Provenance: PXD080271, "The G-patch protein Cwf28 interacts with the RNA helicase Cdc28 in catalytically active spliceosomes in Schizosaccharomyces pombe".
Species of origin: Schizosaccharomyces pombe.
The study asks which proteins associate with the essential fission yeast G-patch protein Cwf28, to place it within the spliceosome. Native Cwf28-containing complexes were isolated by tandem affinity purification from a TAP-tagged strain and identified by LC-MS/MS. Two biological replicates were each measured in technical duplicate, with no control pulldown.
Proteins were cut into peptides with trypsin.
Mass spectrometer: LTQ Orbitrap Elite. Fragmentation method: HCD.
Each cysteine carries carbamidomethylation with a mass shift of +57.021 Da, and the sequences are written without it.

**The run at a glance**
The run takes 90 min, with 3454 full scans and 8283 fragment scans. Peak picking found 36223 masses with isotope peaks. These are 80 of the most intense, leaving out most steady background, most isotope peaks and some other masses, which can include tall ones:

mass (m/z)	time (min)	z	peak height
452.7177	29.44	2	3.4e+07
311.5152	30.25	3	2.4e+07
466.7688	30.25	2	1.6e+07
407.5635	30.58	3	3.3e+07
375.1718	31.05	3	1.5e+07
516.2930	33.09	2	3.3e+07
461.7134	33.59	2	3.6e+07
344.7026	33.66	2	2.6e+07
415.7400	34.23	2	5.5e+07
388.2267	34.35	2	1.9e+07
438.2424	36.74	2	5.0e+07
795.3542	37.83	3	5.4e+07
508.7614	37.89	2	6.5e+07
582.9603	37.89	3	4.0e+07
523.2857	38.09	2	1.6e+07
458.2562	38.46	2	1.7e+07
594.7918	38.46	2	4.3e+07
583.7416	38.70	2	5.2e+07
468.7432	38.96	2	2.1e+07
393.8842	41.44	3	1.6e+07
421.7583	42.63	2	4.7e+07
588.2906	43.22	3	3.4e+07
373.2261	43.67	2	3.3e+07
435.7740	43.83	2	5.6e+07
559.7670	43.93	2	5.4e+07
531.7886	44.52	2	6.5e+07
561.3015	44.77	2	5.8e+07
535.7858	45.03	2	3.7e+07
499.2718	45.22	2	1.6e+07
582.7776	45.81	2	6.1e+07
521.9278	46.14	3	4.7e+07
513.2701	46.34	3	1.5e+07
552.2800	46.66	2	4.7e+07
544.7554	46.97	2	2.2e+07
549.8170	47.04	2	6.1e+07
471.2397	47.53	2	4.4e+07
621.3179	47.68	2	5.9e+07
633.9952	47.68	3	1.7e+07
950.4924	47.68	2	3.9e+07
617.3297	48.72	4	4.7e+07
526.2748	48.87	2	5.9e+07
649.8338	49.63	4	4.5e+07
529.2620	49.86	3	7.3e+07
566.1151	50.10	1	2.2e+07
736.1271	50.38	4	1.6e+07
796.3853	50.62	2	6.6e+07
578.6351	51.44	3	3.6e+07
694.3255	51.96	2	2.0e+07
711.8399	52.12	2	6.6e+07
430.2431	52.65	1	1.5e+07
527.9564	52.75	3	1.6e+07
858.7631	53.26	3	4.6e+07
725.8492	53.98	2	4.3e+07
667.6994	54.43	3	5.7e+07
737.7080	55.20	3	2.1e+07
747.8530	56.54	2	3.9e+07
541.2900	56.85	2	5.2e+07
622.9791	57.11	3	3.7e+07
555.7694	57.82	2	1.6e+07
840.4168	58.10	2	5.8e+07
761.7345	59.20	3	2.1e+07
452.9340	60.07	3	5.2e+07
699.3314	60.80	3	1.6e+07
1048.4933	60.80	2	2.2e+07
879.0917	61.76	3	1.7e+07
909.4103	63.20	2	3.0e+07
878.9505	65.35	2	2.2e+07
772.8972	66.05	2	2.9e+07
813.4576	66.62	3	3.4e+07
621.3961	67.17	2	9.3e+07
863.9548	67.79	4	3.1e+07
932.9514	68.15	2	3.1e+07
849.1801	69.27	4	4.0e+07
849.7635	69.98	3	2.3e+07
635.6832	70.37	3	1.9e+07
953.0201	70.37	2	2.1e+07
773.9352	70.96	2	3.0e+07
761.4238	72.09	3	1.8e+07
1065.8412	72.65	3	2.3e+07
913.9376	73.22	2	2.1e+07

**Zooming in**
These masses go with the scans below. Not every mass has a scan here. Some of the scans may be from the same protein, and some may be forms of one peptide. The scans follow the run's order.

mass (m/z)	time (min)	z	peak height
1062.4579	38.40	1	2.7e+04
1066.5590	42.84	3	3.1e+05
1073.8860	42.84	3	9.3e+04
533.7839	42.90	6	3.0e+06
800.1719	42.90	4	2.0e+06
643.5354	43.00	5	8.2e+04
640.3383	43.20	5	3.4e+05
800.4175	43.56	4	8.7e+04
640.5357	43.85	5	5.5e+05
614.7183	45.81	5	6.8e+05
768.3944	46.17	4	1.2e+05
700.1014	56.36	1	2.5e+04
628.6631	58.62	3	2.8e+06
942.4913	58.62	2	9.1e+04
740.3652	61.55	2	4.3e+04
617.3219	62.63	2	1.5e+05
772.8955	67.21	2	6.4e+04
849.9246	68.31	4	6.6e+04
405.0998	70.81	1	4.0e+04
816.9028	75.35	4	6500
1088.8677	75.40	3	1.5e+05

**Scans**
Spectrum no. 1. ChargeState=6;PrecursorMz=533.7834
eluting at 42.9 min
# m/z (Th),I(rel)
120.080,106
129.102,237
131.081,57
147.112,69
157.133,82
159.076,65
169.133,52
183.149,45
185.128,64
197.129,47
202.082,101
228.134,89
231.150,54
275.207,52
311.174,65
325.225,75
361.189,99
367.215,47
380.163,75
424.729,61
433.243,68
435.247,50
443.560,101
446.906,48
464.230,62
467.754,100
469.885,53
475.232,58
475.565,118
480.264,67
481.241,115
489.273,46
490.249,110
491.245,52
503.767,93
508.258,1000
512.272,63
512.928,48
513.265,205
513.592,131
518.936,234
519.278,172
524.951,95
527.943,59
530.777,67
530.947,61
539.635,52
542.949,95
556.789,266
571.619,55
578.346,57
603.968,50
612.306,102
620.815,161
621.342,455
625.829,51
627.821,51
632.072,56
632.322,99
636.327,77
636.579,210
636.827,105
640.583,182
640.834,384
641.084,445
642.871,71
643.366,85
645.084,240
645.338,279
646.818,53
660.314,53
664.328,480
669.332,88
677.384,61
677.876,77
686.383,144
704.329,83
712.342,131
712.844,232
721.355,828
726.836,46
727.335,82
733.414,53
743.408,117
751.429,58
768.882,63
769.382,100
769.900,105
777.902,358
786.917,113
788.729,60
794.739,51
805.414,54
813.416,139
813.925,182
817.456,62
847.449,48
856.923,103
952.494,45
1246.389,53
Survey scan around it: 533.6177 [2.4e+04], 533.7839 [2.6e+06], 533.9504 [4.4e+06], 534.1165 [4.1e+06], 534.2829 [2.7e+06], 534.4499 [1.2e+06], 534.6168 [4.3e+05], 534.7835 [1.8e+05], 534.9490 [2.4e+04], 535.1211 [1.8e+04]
Sequence: KTMFLPVKPLESNSALNSQNEHTEVQKK (near certain, 99%)
From: Pre-mRNA-splicing factor cwf28 (cwf28, O43031)
Peak annotations: 120.08 is F immonium, 129.10 is y1-H2O, 131.08 is internal SA-CO, 147.11 is y1, 157.13 is internal AL-CO, 159.08 is internal SA, 169.13 is internal PV-CO, 185.13 is internal AL, 197.13 is internal PV, 202.08 is internal SN, 228.13 is internal LN, 275.21 is y2, 311.17 is b5 2+, 325.23 is internal PVK, 361.19 is b3, 380.16 is internal TMF, 435.25 is y7 2+, 480.26 is a4, 481.24 is y12 3+, 490.25 is b4-H2O, 491.25 is y8-NH3 2+, 508.26 is b4, 518.94 is y13 3+, 524.95 is b14 3+, 530.78 is precursor-H2O 6+, 530.95 is precursor-NH3 6+, 556.79 is y9 2+, 571.62 is y15 3+, 578.35 is b10 2+, 612.31 is y10-NH3 2+, 620.82 is y10 2+, 621.34 is b5, 642.87 is b11 2+, 643.37 is b11 2+ isotope, 664.33 is y11 2+, 677.38 is b12-H2O 2+, 677.88 is b12-NH3 2+, 686.38 is b12 2+, 712.34 is y12-H2O 2+, 712.84 is y12-NH3 2+, 721.36 is y12 2+, 743.41 is b13 2+, 768.88 is y13-H2O 2+, 769.38 is y13-NH3 2+, 777.90 is y13 2+, 786.92 is b14 2+, 813.42 is y14 2+, 813.93 is b15-NH3 2+, 817.46 is b7, 856.92 is y15 2+

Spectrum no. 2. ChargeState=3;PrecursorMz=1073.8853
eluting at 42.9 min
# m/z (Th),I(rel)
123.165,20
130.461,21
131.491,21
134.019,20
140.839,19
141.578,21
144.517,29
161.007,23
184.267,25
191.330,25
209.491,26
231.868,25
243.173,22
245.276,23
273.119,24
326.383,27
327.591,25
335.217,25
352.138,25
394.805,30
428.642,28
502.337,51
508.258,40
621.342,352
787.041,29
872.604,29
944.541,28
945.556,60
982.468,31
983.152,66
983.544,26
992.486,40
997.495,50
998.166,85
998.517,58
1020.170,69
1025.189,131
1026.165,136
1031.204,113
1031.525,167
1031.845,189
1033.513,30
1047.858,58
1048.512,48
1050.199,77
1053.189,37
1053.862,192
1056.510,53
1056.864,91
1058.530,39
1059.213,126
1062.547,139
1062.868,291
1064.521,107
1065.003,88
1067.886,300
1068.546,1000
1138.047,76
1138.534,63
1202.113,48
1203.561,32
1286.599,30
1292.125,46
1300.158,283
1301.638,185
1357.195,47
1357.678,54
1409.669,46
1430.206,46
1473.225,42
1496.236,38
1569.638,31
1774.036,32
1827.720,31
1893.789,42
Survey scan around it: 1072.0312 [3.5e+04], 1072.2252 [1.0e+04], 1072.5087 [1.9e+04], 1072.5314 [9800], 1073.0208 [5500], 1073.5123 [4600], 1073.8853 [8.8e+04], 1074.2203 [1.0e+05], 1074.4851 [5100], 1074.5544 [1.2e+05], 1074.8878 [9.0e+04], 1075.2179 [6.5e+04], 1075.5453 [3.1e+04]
Sequence: KTMFLPVKPLESNSALNSQNEHTEVQKK plus a sodium ion in place of a proton (+21.982 Da), site not determined (toss-up, 40%)
From: Pre-mRNA-splicing factor cwf28 (cwf28, O43031), if the peptide is right
Peak annotations: 273.12 is internal NSA, 502.34 is y4, 508.26 is b4, 621.34 is b5, 945.56 is b8, 998.52 is y8, 1067.89 is precursor-H2O 3+, 1138.05 is y20 2+, 1300.16 is y23 2+, 1473.23 is b26 2+

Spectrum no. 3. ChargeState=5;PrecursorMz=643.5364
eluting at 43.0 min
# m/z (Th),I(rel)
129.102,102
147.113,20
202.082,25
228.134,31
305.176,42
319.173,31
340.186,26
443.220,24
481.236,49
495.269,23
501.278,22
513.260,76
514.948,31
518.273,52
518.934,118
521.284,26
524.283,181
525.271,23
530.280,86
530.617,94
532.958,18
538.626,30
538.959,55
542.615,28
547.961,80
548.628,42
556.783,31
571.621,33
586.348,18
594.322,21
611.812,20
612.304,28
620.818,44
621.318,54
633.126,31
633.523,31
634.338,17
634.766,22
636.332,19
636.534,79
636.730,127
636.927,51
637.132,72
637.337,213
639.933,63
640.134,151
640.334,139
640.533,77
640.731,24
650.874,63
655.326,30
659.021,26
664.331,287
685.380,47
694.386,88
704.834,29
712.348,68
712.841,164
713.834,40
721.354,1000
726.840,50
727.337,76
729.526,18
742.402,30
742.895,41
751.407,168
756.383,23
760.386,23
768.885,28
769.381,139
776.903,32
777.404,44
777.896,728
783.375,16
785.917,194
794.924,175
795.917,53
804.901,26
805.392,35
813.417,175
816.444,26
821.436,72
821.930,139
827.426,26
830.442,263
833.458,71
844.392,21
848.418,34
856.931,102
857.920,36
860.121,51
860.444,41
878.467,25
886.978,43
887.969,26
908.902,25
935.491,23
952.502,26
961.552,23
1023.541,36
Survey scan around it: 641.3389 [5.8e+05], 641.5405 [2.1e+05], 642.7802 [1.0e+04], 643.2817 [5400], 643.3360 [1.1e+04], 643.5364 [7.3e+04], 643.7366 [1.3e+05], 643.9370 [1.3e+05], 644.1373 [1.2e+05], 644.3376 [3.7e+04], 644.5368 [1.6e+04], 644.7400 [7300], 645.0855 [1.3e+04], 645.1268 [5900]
Relative to scan 1, this peptide measures about 15.99 Da heavier. Recurring here: that scan's y11 2+, y12 2+, y12 3+, y13 2+, y13 3+, y14 2+, y15 2+ and y15 3+. Shifted by that mass, divided by the ion's charge: that scan's b5 to 637.34, b5 2+ to 319.17, b7 to 833.46, b10 2+ to 586.35, b11 2+ to 650.87.
Sequence: KTM[Oxidation]FLPVKPLESNSALNSQNEHTEVQKK (near certain, 99%)
From: Pre-mRNA-splicing factor cwf28 (cwf28, O43031)
Peak annotations: 129.10 is y1-H2O, 147.11 is y1, 202.08 is internal SN, 228.13 is internal LN, 319.17 is b5 2+, 340.19 is internal PLE, 443.22 is y11 3+, 481.24 is y12 3+, 501.28 is b13 3+, 518.93 is y13 3+, 530.28 is b14 3+, 530.62 is b14 3+ isotope, 542.62 is y14 3+, 556.78 is y9 2+, 571.62 is y15 3+, 586.35 is b10 2+, 611.81 is y10-H2O 2+, 612.30 is y10-NH3 2+, 620.82 is y10 2+, 621.32 is y10 2+ isotope, 637.34 is b5, 639.93 is precursor-H2O 5+, 640.13 is precursor-NH3 5+, 640.33 is precursor-NH3 5+ isotope, 640.53 is precursor-NH3 5+ 2nd isotope, 640.73 is precursor-NH3 5+ 3rd isotope, 650.87 is b11 2+, 655.33 is y11-H2O 2+, 664.33 is y11 2+, 685.38 is b12-H2O 2+, 694.39 is b12 2+, 712.35 is y12-H2O 2+, 712.84 is y12-NH3 2+, 721.35 is y12 2+, 742.40 is b13-H2O 2+, 742.90 is b13-NH3 2+, 751.41 is b13 2+, 768.89 is y13-H2O 2+, 769.38 is y13-NH3 2+, 777.90 is y13 2+, 785.92 is b14-H2O 2+, 794.92 is b14 2+, 804.90 is y14-NH3 2+, 813.42 is y14 2+, 816.44 is b7-NH3, 821.44 is b15-H2O 2+, 821.93 is b15-NH3 2+, 827.43 is y22 3+, 830.44 is b15 2+, 833.46 is b7, 848.42 is y15-NH3 2+, 856.93 is y15 2+, 878.47 is b16-NH3 2+, 886.98 is b16 2+, 935.49 is b17-NH3 2+, 961.55 is b8

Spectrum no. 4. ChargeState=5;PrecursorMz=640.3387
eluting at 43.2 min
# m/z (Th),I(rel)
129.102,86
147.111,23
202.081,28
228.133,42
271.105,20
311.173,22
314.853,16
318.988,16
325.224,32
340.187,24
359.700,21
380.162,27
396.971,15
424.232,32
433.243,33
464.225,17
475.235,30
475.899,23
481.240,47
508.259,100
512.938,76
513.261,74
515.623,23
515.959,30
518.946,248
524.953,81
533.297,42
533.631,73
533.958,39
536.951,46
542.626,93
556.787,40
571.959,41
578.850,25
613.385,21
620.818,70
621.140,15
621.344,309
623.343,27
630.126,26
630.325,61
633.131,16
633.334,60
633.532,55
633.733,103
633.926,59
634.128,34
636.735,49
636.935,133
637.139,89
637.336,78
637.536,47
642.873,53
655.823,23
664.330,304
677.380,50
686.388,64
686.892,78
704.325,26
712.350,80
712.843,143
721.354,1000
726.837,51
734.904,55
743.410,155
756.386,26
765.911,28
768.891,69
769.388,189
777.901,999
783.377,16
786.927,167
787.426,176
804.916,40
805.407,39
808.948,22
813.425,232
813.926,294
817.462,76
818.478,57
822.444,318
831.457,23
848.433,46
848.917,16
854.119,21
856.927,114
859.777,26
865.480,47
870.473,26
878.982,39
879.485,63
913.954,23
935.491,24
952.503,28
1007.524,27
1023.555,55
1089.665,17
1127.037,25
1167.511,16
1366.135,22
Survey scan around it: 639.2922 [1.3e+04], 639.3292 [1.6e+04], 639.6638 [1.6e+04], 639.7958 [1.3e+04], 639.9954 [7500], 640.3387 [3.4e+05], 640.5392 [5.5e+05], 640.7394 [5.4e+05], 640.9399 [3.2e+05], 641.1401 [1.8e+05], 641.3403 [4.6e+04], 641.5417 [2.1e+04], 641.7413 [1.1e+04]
Same neutral mass as scan 1, at another charge and at about the same time. Shared peaks include that scan's y9 2+, y10 2+, y11 2+, y12 2+, y12 3+, y13 2+, y14 2+ and y15 2+.
Sequence: KTMFLPVKPLESNSALNSQNEHTEVQKK (near certain, 99%)
From: Pre-mRNA-splicing factor cwf28 (cwf28, O43031)
Peak annotations: 129.10 is y1-H2O, 147.11 is y1, 202.08 is internal SN, 228.13 is internal LN, 311.17 is b5 2+, 325.22 is internal PVK, 340.19 is internal PLE, 359.70 is b6 2+, 380.16 is internal TMF, 481.24 is y12 3+, 508.26 is b4, 524.95 is b14 3+, 556.79 is y9 2+, 620.82 is y10 2+, 621.34 is b5, 636.74 is precursor-H2O 5+, 636.94 is precursor-NH3 5+, 637.14 is precursor-NH3 5+ isotope, 637.34 is precursor-NH3 5+ 2nd isotope, 637.54 is precursor-NH3 5+ 3rd isotope, 642.87 is b11 2+, 655.82 is y11-NH3 2+, 664.33 is y11 2+, 677.38 is b12-H2O 2+, 686.39 is b12 2+, 686.89 is b12 2+ isotope, 712.35 is y12-H2O 2+, 712.84 is y12-NH3 2+, 721.35 is y12 2+, 734.90 is b13-NH3 2+, 743.41 is b13 2+, 768.89 is y13-H2O 2+, 769.39 is y13-NH3 2+, 777.90 is y13 2+, 786.93 is b14 2+, 787.43 is b14 2+ isotope, 813.43 is y14 2+, 813.93 is b15-NH3 2+, 817.46 is b7, 822.44 is b15 2+, 856.93 is y15 2+, 859.78 is y23 3+, 870.47 is b16-NH3 2+, 878.98 is b16 2+, 879.49 is b16 2+ isotope, 913.95 is y16 2+

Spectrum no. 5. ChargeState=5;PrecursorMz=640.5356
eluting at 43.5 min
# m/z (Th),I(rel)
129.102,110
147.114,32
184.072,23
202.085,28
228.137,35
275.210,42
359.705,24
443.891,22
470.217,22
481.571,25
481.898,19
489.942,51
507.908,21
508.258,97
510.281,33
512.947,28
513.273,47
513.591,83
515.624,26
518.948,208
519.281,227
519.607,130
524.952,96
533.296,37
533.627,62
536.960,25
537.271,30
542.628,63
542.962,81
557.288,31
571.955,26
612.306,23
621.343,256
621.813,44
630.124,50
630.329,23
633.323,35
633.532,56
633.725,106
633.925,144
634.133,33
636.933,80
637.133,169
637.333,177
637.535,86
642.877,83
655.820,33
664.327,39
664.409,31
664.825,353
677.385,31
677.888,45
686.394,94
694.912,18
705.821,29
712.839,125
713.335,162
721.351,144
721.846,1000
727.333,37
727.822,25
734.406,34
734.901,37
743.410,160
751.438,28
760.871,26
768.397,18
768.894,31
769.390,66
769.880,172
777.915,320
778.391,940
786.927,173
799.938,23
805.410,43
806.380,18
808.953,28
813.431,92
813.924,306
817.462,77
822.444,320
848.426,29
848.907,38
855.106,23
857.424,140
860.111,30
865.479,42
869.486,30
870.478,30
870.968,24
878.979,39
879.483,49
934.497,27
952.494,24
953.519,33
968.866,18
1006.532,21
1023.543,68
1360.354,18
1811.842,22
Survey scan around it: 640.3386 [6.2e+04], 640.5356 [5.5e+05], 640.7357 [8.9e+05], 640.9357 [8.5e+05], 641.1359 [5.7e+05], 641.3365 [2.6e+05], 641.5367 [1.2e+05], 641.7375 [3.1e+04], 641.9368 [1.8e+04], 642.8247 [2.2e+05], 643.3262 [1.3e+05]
Sequence: unidentified

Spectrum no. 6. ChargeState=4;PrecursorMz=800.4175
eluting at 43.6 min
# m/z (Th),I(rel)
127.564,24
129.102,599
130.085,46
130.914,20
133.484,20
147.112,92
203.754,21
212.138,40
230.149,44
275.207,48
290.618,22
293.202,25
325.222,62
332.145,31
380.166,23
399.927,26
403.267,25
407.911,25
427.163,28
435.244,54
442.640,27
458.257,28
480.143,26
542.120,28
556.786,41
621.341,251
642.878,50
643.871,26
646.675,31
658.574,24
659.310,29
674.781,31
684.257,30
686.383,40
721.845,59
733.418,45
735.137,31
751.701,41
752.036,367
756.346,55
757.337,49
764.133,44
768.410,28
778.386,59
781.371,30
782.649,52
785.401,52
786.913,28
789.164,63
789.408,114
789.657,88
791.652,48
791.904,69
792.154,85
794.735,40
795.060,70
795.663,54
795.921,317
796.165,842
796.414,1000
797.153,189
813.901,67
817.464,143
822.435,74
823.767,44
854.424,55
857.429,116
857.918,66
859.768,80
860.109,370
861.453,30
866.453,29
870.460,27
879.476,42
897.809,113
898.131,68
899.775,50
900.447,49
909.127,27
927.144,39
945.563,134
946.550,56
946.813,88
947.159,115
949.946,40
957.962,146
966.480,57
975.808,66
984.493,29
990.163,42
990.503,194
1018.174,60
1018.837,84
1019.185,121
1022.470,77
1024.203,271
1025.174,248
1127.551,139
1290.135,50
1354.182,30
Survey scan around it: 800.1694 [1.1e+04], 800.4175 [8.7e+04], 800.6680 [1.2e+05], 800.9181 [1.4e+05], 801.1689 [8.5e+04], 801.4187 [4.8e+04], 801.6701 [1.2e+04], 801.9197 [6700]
Against scan 4, the neutral mass is about 0.98 Da heavier. Recurring here: scan 4's b5, b7, b11 2+, b12 2+, b14 2+, b15 2+, y1 and y9 2+. Shifted by that mass, divided by the ion's charge: that scan's y12 2+ to 721.85, y13 2+ to 778.39, y14 2+ to 813.90, y15 2+ to 857.43, y23 3+ to 860.11.
Sequence: KTMFLPVKPLESNSALNSQ[Deamidated]NEHTEVQKK (toss-up, 50%) or KTMFLPVKPLESNSALN[Deamidated]SQNEHTEVQKK (long shot, 30%) or KTMFLPVKPLESNSALNSQNEHTEVQ[Deamidated]KK (long shot, 5%) or KTMFLPVKPLESNSALNSQN[Deamidated]EHTEVQKK (long shot, 5%)
From: Pre-mRNA-splicing factor cwf28 (cwf28, O43031)
Peak annotations for the leading candidate: 129.10 is y1-H2O, 130.09 is y1-NH3, 147.11 is y1, 212.14 is b2-H2O, 230.15 is b2, 275.21 is y2, 325.22 is internal PVK, 403.27 is y3, 435.24 is y7 2+, 556.79 is y9 2+, 621.34 is b5, 642.88 is b11 2+, 686.38 is b12 2+, 721.85 is y12 2+, 752.04 is y20 3+, 778.39 is y13 2+, 786.91 is b14 2+, 794.74 is y21 3+, 795.92 is precursor-H2O 4+, 796.17 is precursor-NH3 4+, 796.41 is precursor-NH3 4+ isotope, 813.90 is y14 2+, 817.46 is b7, 822.44 is b15 2+, 857.43 is y15 2+, 860.11 is y23 3+, 870.46 is b16-NH3 2+, 897.81 is y24 3+, 899.78 is b24 3+, 945.56 is b8, 946.81 is y25 3+, 957.96 is y17 2+, 990.50 is y26 3+, 1018.17 is b27 3+, 1022.47 is y18 2+, 1024.20 is y27 3+, 1127.55 is y20 2+

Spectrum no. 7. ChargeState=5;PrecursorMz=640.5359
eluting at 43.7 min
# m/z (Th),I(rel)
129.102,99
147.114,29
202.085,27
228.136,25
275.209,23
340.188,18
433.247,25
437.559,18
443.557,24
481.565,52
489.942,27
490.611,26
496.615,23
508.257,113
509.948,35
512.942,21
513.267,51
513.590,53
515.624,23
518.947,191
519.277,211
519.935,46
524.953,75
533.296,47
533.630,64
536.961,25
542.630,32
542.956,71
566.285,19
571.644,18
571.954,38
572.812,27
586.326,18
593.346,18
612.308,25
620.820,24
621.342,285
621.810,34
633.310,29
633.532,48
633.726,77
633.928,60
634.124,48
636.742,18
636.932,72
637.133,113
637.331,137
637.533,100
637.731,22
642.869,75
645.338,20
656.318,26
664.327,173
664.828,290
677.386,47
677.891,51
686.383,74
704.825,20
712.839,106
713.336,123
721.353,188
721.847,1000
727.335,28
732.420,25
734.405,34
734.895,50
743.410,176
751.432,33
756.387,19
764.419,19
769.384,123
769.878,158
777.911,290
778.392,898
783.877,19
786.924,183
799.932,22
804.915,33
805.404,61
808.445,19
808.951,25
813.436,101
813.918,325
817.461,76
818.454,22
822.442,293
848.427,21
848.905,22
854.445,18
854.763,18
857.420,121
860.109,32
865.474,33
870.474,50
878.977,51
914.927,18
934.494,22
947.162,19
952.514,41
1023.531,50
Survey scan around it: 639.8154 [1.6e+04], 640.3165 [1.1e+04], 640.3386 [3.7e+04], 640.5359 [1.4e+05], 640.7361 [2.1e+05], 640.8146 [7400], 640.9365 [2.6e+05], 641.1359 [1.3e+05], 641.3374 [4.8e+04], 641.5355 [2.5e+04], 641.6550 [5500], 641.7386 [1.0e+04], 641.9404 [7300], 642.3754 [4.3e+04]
Sequence: unassigned

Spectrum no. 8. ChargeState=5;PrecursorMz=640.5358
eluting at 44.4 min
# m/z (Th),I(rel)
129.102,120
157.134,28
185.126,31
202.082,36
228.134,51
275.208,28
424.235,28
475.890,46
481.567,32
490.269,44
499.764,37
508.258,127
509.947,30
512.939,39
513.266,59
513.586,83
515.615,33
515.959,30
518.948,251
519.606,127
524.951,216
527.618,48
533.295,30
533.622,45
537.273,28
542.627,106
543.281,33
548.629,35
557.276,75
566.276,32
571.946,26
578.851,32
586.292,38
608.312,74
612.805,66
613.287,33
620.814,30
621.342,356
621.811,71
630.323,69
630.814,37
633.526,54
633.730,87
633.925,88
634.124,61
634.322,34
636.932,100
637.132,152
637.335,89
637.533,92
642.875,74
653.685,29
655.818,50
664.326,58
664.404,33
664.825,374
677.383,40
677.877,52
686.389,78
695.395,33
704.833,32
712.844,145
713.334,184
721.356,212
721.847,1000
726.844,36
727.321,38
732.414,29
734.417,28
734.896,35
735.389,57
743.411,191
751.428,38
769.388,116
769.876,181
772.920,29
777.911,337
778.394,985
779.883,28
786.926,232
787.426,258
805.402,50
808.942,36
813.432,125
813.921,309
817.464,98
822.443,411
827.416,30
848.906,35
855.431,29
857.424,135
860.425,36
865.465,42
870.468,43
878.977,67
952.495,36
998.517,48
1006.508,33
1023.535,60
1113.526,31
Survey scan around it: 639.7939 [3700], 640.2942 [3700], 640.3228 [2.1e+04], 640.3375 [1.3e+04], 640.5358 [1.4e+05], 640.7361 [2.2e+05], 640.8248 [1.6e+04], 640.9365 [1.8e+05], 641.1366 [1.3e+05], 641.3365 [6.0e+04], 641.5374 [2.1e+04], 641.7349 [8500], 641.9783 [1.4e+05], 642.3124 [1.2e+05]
Sequence: no confident match

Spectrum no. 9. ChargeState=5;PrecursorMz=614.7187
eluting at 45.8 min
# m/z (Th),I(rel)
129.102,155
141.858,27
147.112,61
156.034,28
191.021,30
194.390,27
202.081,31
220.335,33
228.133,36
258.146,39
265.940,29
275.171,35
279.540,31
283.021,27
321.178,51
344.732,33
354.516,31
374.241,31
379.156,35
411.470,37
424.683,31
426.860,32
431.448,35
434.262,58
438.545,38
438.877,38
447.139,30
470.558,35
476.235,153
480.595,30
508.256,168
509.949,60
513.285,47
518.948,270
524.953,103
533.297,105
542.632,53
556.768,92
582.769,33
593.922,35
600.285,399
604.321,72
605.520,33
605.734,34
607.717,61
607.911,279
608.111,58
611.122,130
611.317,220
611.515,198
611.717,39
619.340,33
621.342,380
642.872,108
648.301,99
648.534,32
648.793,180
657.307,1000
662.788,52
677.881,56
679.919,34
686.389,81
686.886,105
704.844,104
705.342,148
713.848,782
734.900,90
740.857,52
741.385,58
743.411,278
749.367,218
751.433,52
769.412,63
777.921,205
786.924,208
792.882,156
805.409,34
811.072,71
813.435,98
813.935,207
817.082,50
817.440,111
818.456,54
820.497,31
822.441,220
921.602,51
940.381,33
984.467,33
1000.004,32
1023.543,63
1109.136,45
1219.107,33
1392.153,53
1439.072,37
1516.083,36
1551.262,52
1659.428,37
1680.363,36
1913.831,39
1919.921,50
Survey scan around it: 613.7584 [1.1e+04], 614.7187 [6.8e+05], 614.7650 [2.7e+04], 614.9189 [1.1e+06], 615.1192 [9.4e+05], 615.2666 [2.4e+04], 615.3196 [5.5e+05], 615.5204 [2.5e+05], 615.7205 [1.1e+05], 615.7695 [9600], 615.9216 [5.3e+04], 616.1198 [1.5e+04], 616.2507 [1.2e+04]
Relative to scan 1, the neutral mass is about 128.10 Da lighter. Recurring here: that scan's b4, b5, b11 2+, b12 2+, b13 2+, b14 2+, b14 3+ and y1. Moved by the same mass, divided by the ion's charge: that scan's y10 2+ to 556.77 (y9 2+ here), y11 2+ to 600.29 (y10 2+ here), y12 2+ to 657.31 (y11 2+ here), y12 3+ to 438.55 (y11 3+ here), y13 2+ to 713.85 (y12 2+ here).
Sequence: KTMFLPVKPLESNSALNSQNEHTEVQK (near certain, 99%)
From: Pre-mRNA-splicing factor cwf28 (cwf28, O43031)
Peak annotations: 129.10 is y1-H2O, 147.11 is y1, 202.08 is internal SN, 228.13 is internal LN, 258.15 is y2-NH3, 275.17 is y2, 374.24 is y3, 438.55 is y11 3+, 438.88 is y11 3+ isotope, 476.24 is y12 3+, 508.26 is b4, 524.95 is b14 3+, 556.77 is y9 2+, 600.29 is y10 2+, 611.12 is precursor-H2O 5+, 611.32 is precursor-NH3 5+, 611.52 is precursor-NH3 5+ isotope, 611.72 is precursor-NH3 5+ 2nd isotope, 621.34 is b5, 642.87 is b11 2+, 648.30 is y11-H2O 2+, 648.79 is y11-NH3 2+, 657.31 is y11 2+, 677.88 is b12-NH3 2+, 686.39 is b12 2+, 686.89 is b12 2+ isotope, 704.84 is y12-H2O 2+, 705.34 is y12-NH3 2+, 713.85 is y12 2+, 734.90 is b13-NH3 2+, 740.86 is y13-NH3 2+, 741.39 is y6, 743.41 is b13 2+, 749.37 is y13 2+, 777.92 is b14-H2O 2+, 786.92 is b14 2+, 792.88 is y14 2+, 813.44 is b15-H2O 2+, 813.94 is b15-NH3 2+, 817.08 is y22 3+, 822.44 is b15 2+, 984.47 is y8

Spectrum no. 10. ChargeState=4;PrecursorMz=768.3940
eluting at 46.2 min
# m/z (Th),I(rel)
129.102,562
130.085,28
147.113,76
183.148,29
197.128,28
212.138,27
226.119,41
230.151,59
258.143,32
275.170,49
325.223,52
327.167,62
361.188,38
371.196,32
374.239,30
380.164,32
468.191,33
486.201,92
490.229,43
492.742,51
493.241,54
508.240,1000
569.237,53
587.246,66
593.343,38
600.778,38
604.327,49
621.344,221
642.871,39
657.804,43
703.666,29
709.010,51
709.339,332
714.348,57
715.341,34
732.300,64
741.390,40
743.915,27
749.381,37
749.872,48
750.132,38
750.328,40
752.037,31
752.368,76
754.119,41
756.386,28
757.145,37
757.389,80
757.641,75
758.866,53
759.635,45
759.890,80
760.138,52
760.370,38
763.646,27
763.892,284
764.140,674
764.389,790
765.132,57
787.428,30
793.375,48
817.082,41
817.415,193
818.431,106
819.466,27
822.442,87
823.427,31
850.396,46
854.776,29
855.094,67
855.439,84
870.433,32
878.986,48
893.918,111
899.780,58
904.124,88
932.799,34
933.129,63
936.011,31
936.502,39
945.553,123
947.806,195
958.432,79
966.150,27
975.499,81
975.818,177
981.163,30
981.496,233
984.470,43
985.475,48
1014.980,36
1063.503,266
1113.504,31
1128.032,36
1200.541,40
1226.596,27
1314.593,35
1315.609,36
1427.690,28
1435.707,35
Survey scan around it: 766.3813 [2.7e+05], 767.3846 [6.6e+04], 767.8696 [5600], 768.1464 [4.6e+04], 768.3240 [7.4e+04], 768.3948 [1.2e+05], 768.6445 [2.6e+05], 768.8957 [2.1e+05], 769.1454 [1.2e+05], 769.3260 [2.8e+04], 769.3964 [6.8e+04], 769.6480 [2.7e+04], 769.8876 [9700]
Against scan 9, this peptide measures about 0.99 Da heavier. Recurring here: scan 9's b5, b11 2+, b15 2+, y1, y2, y3, y6 and y8. Moved by the same mass, divided by the ion's charge: scan 9's y10 2+ to 600.78, y11 2+ to 657.80, y12 2+ to 714.35, y13 2+ to 749.87, y14 2+ to 793.38.
Sequence: KTMFLPVKPLESNSALNSQ[Deamidated]NEHTEVQK (very likely, 90%) or KTMFLPVKPLESNSALNSQN[Deamidated]EHTEVQK (long shot, 5%)
From: Pre-mRNA-splicing factor cwf28 (cwf28, O43031)
Peak annotations for the leading candidate: 129.10 is y1-H2O, 130.09 is y1-NH3, 147.11 is y1, 197.13 is internal PV, 212.14 is b2-H2O, 230.15 is b2, 258.14 is y2-NH3, 275.17 is y2, 325.22 is internal PVK, 361.19 is b3, 371.20 is y6 2+, 374.24 is y3, 380.16 is internal TMF, 492.74 is y8 2+, 493.24 is y8 2+ isotope, 600.78 is y10 2+, 604.33 is y5, 621.34 is b5, 642.87 is b11 2+, 657.80 is y11 2+, 709.34 is y19 3+, 714.35 is y12 2+, 741.39 is y6, 749.87 is y13 2+, 752.04 is y20 3+, 752.37 is y20 3+ isotope, 763.89 is precursor-H2O 4+, 764.14 is precursor-NH3 4+, 764.39 is precursor-NH3 4+ isotope, 793.38 is y14 2+, 817.42 is y22 3+, 822.44 is b15 2+, 850.40 is y15 2+, 855.09 is y23 3+, 870.43 is y7, 878.99 is b16 2+, 893.92 is y16 2+, 899.78 is b24 3+, 904.12 is y24 3+, 932.80 is b25 3+, 933.13 is b25 3+ isotope, 936.01 is b17 2+, 945.55 is b8, 947.81 is y25 3+, 958.43 is y17 2+, 975.50 is b26 3+, 981.50 is y26 3+, 984.47 is y8, 985.48 is y8 isotope, 1014.98 is y18 2+, 1063.50 is y19 2+, 1113.50 is y9, 1200.54 is y10, 1314.59 is y11, 1427.69 is y12

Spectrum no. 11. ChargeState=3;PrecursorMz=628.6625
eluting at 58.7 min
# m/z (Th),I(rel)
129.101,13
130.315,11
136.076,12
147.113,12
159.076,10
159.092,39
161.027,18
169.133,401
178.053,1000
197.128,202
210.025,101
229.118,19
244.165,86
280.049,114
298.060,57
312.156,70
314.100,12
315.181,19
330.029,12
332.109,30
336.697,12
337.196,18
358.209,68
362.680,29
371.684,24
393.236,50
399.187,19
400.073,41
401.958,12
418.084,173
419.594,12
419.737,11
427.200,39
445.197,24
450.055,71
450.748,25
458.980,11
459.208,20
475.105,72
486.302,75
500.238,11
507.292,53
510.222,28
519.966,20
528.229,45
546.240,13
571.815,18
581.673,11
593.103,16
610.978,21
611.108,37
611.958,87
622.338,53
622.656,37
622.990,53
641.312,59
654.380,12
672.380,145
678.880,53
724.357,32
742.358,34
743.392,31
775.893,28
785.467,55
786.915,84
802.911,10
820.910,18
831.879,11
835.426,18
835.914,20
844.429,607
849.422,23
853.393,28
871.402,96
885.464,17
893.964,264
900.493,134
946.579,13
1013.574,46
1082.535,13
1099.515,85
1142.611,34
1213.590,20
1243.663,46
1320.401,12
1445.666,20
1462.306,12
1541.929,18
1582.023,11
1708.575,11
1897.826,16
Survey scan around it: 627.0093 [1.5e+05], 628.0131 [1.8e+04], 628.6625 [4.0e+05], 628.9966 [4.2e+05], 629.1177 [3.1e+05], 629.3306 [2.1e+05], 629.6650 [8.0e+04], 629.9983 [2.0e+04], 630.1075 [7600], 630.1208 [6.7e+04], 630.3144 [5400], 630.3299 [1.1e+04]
Sequence: PVDSELTELDIWKNPK (near certain, 99%)
From: Pre-mRNA-splicing factor cwf28 (cwf28, O43031)
Peak annotations: 129.10 is y1-H2O, 147.11 is y1, 159.09 is W immonium, 169.13 is a2, 197.13 is b2, 229.12 is internal LD, 244.17 is y2, 312.16 is b3, 314.10 is internal DSE-H2O, 315.18 is internal WK, 332.11 is internal DSE, 336.70 is y5 2+, 358.21 is y3, 393.24 is y6 2+, 399.19 is b4, 450.75 is y7 2+, 459.21 is internal TELD, 486.30 is y4, 500.24 is a5, 507.29 is y8 2+, 510.22 is b5-H2O, 528.23 is b5, 571.82 is y9 2+, 622.34 is y10 2+, 622.66 is precursor-H2O 3+, 622.99 is precursor-NH3 3+, 641.31 is b6, 672.38 is y5, 678.88 is y11 2+, 724.36 is b7-H2O, 742.36 is b7, 785.47 is y6, 786.92 is y13 2+, 820.91 is b14 2+, 835.43 is y14-H2O 2+, 835.91 is y14-NH3 2+, 844.43 is y14 2+, 853.39 is b8-H2O, 871.40 is b8, 893.96 is y15 2+, 900.49 is y7, 1013.57 is y8, 1099.52 is b10, 1142.61 is y9, 1243.66 is y10

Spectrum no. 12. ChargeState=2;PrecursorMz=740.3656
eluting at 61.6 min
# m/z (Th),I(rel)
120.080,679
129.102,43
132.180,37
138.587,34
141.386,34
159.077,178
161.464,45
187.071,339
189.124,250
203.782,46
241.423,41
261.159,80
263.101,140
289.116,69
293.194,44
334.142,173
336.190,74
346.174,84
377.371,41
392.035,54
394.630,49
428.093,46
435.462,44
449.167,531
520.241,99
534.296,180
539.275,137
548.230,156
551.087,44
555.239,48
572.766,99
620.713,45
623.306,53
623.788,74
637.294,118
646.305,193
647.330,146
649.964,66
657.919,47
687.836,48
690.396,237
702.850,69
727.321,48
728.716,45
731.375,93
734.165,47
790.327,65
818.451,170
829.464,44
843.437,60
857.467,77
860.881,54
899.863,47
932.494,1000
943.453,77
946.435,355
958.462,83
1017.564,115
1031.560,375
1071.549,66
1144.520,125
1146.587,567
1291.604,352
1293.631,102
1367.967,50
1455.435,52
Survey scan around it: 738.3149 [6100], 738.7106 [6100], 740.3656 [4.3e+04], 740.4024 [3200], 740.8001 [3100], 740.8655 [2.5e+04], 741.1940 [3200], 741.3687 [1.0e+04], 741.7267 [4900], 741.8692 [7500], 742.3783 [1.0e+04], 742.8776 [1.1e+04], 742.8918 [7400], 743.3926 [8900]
Sequence: DAFDVNQRPTFLG (near certain, 99%)
From: Pre-mRNA-splicing factor cwf28 (cwf28, O43031)
Peak annotations: 120.08 is F immonium, 159.08 is a2, 187.07 is b2, 189.12 is y2, 261.16 is internal FL, 263.10 is internal FD, 334.14 is b3, 336.19 is y3, 346.17 is internal PTF, 449.17 is b4, 520.24 is a5, 534.30 is y5, 548.23 is b5, 572.77 is b10 2+, 637.29 is b11-H2O 2+, 646.31 is b11 2+, 647.33 is y11 2+, 690.40 is y6, 702.85 is b12 2+, 790.33 is b7, 818.45 is y7, 932.49 is y8, 946.44 is b8, 1031.56 is y9, 1144.52 is b10, 1146.59 is y10, 1291.60 is b11

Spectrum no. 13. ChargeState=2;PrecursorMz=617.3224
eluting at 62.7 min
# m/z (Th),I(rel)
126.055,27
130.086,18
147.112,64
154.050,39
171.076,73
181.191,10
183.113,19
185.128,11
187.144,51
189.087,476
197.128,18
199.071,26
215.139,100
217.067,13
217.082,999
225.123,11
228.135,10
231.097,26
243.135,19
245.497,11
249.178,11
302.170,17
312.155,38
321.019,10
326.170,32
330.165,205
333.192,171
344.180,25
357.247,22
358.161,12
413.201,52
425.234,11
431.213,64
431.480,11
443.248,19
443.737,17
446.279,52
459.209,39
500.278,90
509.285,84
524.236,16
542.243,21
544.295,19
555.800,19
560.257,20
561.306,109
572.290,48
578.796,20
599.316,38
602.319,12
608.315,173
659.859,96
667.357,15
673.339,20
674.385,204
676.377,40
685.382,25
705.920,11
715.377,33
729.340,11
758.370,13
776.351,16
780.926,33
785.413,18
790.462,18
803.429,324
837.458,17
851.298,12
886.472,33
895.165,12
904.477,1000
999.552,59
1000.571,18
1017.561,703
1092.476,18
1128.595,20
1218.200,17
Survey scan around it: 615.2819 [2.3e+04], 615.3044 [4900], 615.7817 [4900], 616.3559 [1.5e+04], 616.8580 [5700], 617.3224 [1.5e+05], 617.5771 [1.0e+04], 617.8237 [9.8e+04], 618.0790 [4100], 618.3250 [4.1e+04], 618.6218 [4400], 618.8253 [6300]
Sequence: SELTELDIWK (near certain, 99%)
From: Pre-mRNA-splicing factor cwf28 (cwf28, O43031)
Peak annotations: 130.09 is y1-NH3, 147.11 is y1, 187.14 is internal LT-CO, 189.09 is a2, 197.13 is internal LT-H2O, 199.07 is b2-H2O, 215.14 is internal LT, 217.08 is b2, 225.12 is internal EL-H2O, 231.10 is internal TE, 243.14 is internal EL, 302.17 is a3, 312.16 is b3-H2O, 326.17 is internal ELT-H2O, 330.17 is b3, 333.19 is y2, 344.18 is internal ELT, 358.16 is internal ELD, 413.20 is b4-H2O, 431.21 is b4, 443.74 is y7-H2O 2+, 446.28 is y3, 459.21 is internal TELD, 500.28 is y8-H2O 2+, 509.29 is y8 2+, 542.24 is b5-H2O, 560.26 is b5, 561.31 is y4, 608.32 is precursor-H2O 2+, 673.34 is b6, 674.39 is y5, 785.41 is y6-H2O, 803.43 is y6, 886.47 is y7-H2O, 904.48 is y7, 999.55 is y8-H2O, 1017.56 is y8, 1128.60 is y9-H2O

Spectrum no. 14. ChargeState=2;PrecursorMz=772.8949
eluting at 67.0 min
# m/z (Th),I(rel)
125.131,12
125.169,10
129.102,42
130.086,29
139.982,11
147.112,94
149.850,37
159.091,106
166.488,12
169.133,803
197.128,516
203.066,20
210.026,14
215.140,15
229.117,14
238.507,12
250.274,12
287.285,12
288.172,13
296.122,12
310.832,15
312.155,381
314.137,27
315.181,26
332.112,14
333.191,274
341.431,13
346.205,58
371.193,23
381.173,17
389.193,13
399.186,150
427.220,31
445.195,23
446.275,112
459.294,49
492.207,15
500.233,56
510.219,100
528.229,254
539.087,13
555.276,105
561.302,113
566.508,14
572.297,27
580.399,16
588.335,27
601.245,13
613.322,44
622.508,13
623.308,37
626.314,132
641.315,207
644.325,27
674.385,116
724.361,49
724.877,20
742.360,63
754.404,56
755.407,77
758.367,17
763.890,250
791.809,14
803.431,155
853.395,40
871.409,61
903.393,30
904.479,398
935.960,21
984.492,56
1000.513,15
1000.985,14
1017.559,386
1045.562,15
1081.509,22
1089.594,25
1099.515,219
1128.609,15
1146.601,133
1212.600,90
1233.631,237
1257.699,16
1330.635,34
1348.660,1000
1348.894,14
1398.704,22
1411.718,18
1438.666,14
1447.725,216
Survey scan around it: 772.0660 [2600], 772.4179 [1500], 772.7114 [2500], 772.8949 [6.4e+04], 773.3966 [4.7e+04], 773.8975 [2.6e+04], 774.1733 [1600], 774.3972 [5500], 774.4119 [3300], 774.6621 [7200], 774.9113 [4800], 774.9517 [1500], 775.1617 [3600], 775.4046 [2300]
Compared with scan 13, the neutral mass is about 311.14 Da heavier. The peaks in common include that scan's y1, y2, y3, y4, y5, y6, y7 and y8. Moved by the same mass: that scan's b2 to 528.23 (b5 here), b3 to 641.32 (b6 here), b4 to 742.36 (b7 here), b5 to 871.41 (b8 here), b6 to 984.49 (b9 here).
Sequence: PVDSELTELDIWK (near certain, 99%)
From: Pre-mRNA-splicing factor cwf28 (cwf28, O43031)
Peak annotations: 129.10 is y1-H2O, 130.09 is y1-NH3, 147.11 is y1, 159.09 is W immonium, 169.13 is a2, 197.13 is b2, 203.07 is internal DS, 215.14 is internal LT, 229.12 is internal LD, 312.16 is b3, 315.18 is y2-H2O, 333.19 is y2, 371.19 is a4, 381.17 is b4-H2O, 399.19 is b4, 445.20 is internal DSEL, 446.28 is y3, 500.23 is a5, 510.22 is b5-H2O, 528.23 is b5, 561.30 is y4, 613.32 is a6, 623.31 is b6-H2O, 641.32 is b6, 674.39 is y5, 724.36 is y12 2+, 742.36 is b7, 763.89 is precursor-H2O 2+, 803.43 is y6, 853.40 is b8-H2O, 871.41 is b8, 904.48 is y7, 984.49 is b9, 1017.56 is y8, 1081.51 is b10-H2O, 1099.52 is b10, 1146.60 is y9, 1212.60 is b11, 1233.63 is y10, 1330.64 is y11-H2O, 1348.66 is y11, 1447.73 is y12

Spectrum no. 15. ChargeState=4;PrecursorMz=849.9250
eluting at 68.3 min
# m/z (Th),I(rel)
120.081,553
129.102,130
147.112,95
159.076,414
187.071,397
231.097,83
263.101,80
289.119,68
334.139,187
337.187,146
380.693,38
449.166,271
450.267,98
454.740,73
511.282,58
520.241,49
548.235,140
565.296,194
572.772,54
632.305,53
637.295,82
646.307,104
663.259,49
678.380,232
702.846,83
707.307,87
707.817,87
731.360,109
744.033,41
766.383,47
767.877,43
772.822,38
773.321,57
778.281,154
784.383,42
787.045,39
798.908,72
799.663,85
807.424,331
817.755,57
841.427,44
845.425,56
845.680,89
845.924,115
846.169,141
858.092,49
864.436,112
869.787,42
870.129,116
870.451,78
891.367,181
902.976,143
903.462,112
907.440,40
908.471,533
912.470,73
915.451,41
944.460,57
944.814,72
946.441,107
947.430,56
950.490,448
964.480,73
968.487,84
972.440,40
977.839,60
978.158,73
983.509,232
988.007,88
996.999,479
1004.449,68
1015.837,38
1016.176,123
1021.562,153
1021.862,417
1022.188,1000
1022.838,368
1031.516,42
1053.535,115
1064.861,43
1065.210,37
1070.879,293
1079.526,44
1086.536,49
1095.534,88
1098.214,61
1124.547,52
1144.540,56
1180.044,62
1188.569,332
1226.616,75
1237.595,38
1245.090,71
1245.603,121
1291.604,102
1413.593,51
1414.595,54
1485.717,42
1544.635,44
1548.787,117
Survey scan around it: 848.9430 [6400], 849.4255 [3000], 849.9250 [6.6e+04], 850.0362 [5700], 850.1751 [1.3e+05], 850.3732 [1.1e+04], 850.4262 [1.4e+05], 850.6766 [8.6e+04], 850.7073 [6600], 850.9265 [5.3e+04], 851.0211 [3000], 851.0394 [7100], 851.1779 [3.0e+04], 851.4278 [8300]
Against scan 12, this peptide measures about 1916.95 Da heavier. The peaks in common include that scan's b4, b5, b8, b10, b10 2+, b11, b11 2+ and b12 2+.
Sequence: DAFDVNQRPTFLGMGAKPVDSELTELDIW[Trp->Kynurenin]K (very likely, 90%)
From: Pre-mRNA-splicing factor cwf28 (cwf28, O43031)
Peak annotations: 120.08 is F immonium, 129.10 is y1-H2O, 147.11 is y1, 159.08 is a2, 187.07 is b2, 231.10 is internal TE, 263.10 is internal FD, 334.14 is b3, 337.19 is y2, 449.17 is b4, 450.27 is y3, 454.74 is y7 2+, 511.28 is y8 2+, 520.24 is a5, 548.24 is b5, 565.30 is y4, 572.77 is b10 2+, 637.30 is b11-H2O 2+, 646.31 is b11 2+, 678.38 is y5, 702.85 is b12 2+, 731.36 is b13 2+, 766.38 is y13-NH3 2+, 807.42 is y6, 817.76 is y22 3+, 845.43 is precursor-H2O 4+, 845.68 is precursor-H2O 4+ isotope, 845.92 is precursor-H2O 4+ 2nd isotope, 846.17 is precursor-H2O 4+ 3rd isotope, 869.79 is y23 3+, 870.13 is y23 3+ isotope, 902.98 is y16 2+, 908.47 is y7, 912.47 is y24 3+, 946.44 is b8, 950.49 is y25 3+, 964.48 is b18-H2O 2+, 968.49 is y17 2+, 983.51 is y26 3+, 988.01 is y18-H2O 2+, 997.00 is y18 2+, 1021.56 is y8, 1021.86 is y27 3+, 1022.19 is y27 3+ isotope, 1053.54 is y19 2+, 1070.88 is y28 3+, 1144.54 is b10, 1180.04 is b22-NH3 2+, 1188.57 is b22 2+, 1291.60 is b11, 1548.79 is y13

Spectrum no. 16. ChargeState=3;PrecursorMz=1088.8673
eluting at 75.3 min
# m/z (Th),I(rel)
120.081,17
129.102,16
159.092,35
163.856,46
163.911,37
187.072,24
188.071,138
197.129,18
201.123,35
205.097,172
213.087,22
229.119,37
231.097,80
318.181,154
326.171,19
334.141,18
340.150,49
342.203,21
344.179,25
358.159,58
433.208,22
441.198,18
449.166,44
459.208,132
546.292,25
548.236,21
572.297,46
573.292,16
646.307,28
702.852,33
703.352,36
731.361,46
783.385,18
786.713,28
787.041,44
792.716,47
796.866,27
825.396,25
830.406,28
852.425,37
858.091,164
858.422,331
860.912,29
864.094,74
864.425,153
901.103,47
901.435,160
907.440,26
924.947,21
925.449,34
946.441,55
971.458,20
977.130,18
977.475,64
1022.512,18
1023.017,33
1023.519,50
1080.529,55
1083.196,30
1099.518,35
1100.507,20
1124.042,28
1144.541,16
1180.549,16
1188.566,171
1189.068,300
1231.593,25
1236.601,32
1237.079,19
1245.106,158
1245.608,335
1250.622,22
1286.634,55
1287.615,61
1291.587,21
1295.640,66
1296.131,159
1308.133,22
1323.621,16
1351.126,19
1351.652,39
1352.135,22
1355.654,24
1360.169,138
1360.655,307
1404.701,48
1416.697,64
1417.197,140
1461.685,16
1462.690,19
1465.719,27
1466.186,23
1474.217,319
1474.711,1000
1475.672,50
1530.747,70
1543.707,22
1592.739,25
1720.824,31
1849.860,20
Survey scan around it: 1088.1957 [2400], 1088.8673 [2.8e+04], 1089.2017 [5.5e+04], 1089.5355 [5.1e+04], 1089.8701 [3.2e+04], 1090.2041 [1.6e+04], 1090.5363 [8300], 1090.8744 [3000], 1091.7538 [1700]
Against scan 12, this peptide measures about 1784.86 Da heavier. Recurring here: scan 12's b3, b4, b5, b8, b10, b11, b11 2+ and b12 2+.
Sequence: DAFDVNQRPTFLGMGAKPVDSELTELDIW (near certain, 99%)
From: Pre-mRNA-splicing factor cwf28 (cwf28, O43031)
Peak annotations: 120.08 is F immonium, 159.09 is W immonium, 187.07 is b2, 205.10 is y1, 318.18 is y2, 326.17 is internal ELT-H2O, 334.14 is b3, 340.15 is internal ELD-H2O, 342.20 is internal LDI, 344.18 is internal ELT, 358.16 is internal ELD, 433.21 is y3, 449.17 is b4, 459.21 is internal TELD, 546.29 is y4, 548.24 is b5, 646.31 is b11 2+, 702.85 is b12 2+, 703.35 is b12 2+ isotope, 731.36 is b13 2+, 796.87 is b14 2+, 825.40 is b15 2+, 860.91 is b16 2+, 924.95 is b17 2+, 925.45 is b17 2+ isotope, 946.44 is b8, 1023.02 is b19 2+, 1023.52 is b19 2+ isotope, 1080.53 is b20 2+, 1083.20 is precursor-NH3 3+, 1124.04 is b21 2+, 1144.54 is b10, 1188.57 is b22 2+, 1189.07 is b22 2+ isotope, 1236.60 is b23-NH3 2+, 1245.11 is b23 2+, 1245.61 is b23 2+ isotope, 1286.63 is b24-H2O 2+, 1291.59 is b11, 1295.64 is b24 2+, 1296.13 is b24 2+ isotope, 1351.13 is b25-H2O 2+, 1351.65 is b25-NH3 2+, 1360.17 is b25 2+, 1404.70 is b12, 1416.70 is y12, 1461.69 is b13, 1462.69 is b13 isotope, 1465.72 is b27-NH3 2+, 1474.22 is b27 2+, 1474.71 is b27 2+ isotope, 1530.75 is b28 2+, 1592.74 is b14, 1720.82 is b16

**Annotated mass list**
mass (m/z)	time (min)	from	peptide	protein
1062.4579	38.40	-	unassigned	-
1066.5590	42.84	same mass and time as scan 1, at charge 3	KTMFLPVKPLESNSALNSQNEHTEVQKK	cwf28
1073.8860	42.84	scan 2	KTMFLPVKPLESNSALNSQNEHTEVQKK + a sodium ion in place of a proton (+21.982 Da) (site open) (only a guess)	cwf28, if the peptide is right
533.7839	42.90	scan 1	KTMFLPVKPLESNSALNSQNEHTEVQKK	cwf28
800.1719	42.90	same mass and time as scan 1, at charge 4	KTMFLPVKPLESNSALNSQNEHTEVQKK	cwf28
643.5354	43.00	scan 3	KTM[Oxidation]FLPVKPLESNSALNSQNEHTEVQKK	cwf28
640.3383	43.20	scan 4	KTMFLPVKPLESNSALNSQNEHTEVQKK	cwf28
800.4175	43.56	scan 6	KTMFLPVKPLESNSALNSQ[Deamidated]NEHTEVQKK (site uncertain)	cwf28
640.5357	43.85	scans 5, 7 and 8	unassigned	-
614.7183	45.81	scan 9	KTMFLPVKPLESNSALNSQNEHTEVQK	cwf28
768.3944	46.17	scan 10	KTMFLPVKPLESNSALNSQ[Deamidated]NEHTEVQK (site uncertain)	cwf28
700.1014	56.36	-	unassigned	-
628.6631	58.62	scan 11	PVDSELTELDIWKNPK	cwf28
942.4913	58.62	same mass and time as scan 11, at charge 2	PVDSELTELDIWKNPK	cwf28
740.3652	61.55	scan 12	DAFDVNQRPTFLG	cwf28
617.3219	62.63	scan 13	SELTELDIWK	cwf28
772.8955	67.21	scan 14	PVDSELTELDIWK	cwf28
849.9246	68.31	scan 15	DAFDVNQRPTFLGMGAKPVDSELTELDIW[Trp->Kynurenin]K	cwf28
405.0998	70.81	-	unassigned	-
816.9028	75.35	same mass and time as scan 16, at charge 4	DAFDVNQRPTFLGMGAKPVDSELTELDIW	cwf28
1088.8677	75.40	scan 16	DAFDVNQRPTFLGMGAKPVDSELTELDIW	cwf28

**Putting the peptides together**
- Scans 1, 3, 4, 6, 9, 10, 11, 12, 13, 14, 15 and 16: 8 peptides of Pre-mRNA-splicing factor cwf28 (cwf28, O43031). These scans cover residues 214-274 of its 381 residues. Scan 2 may belong here too.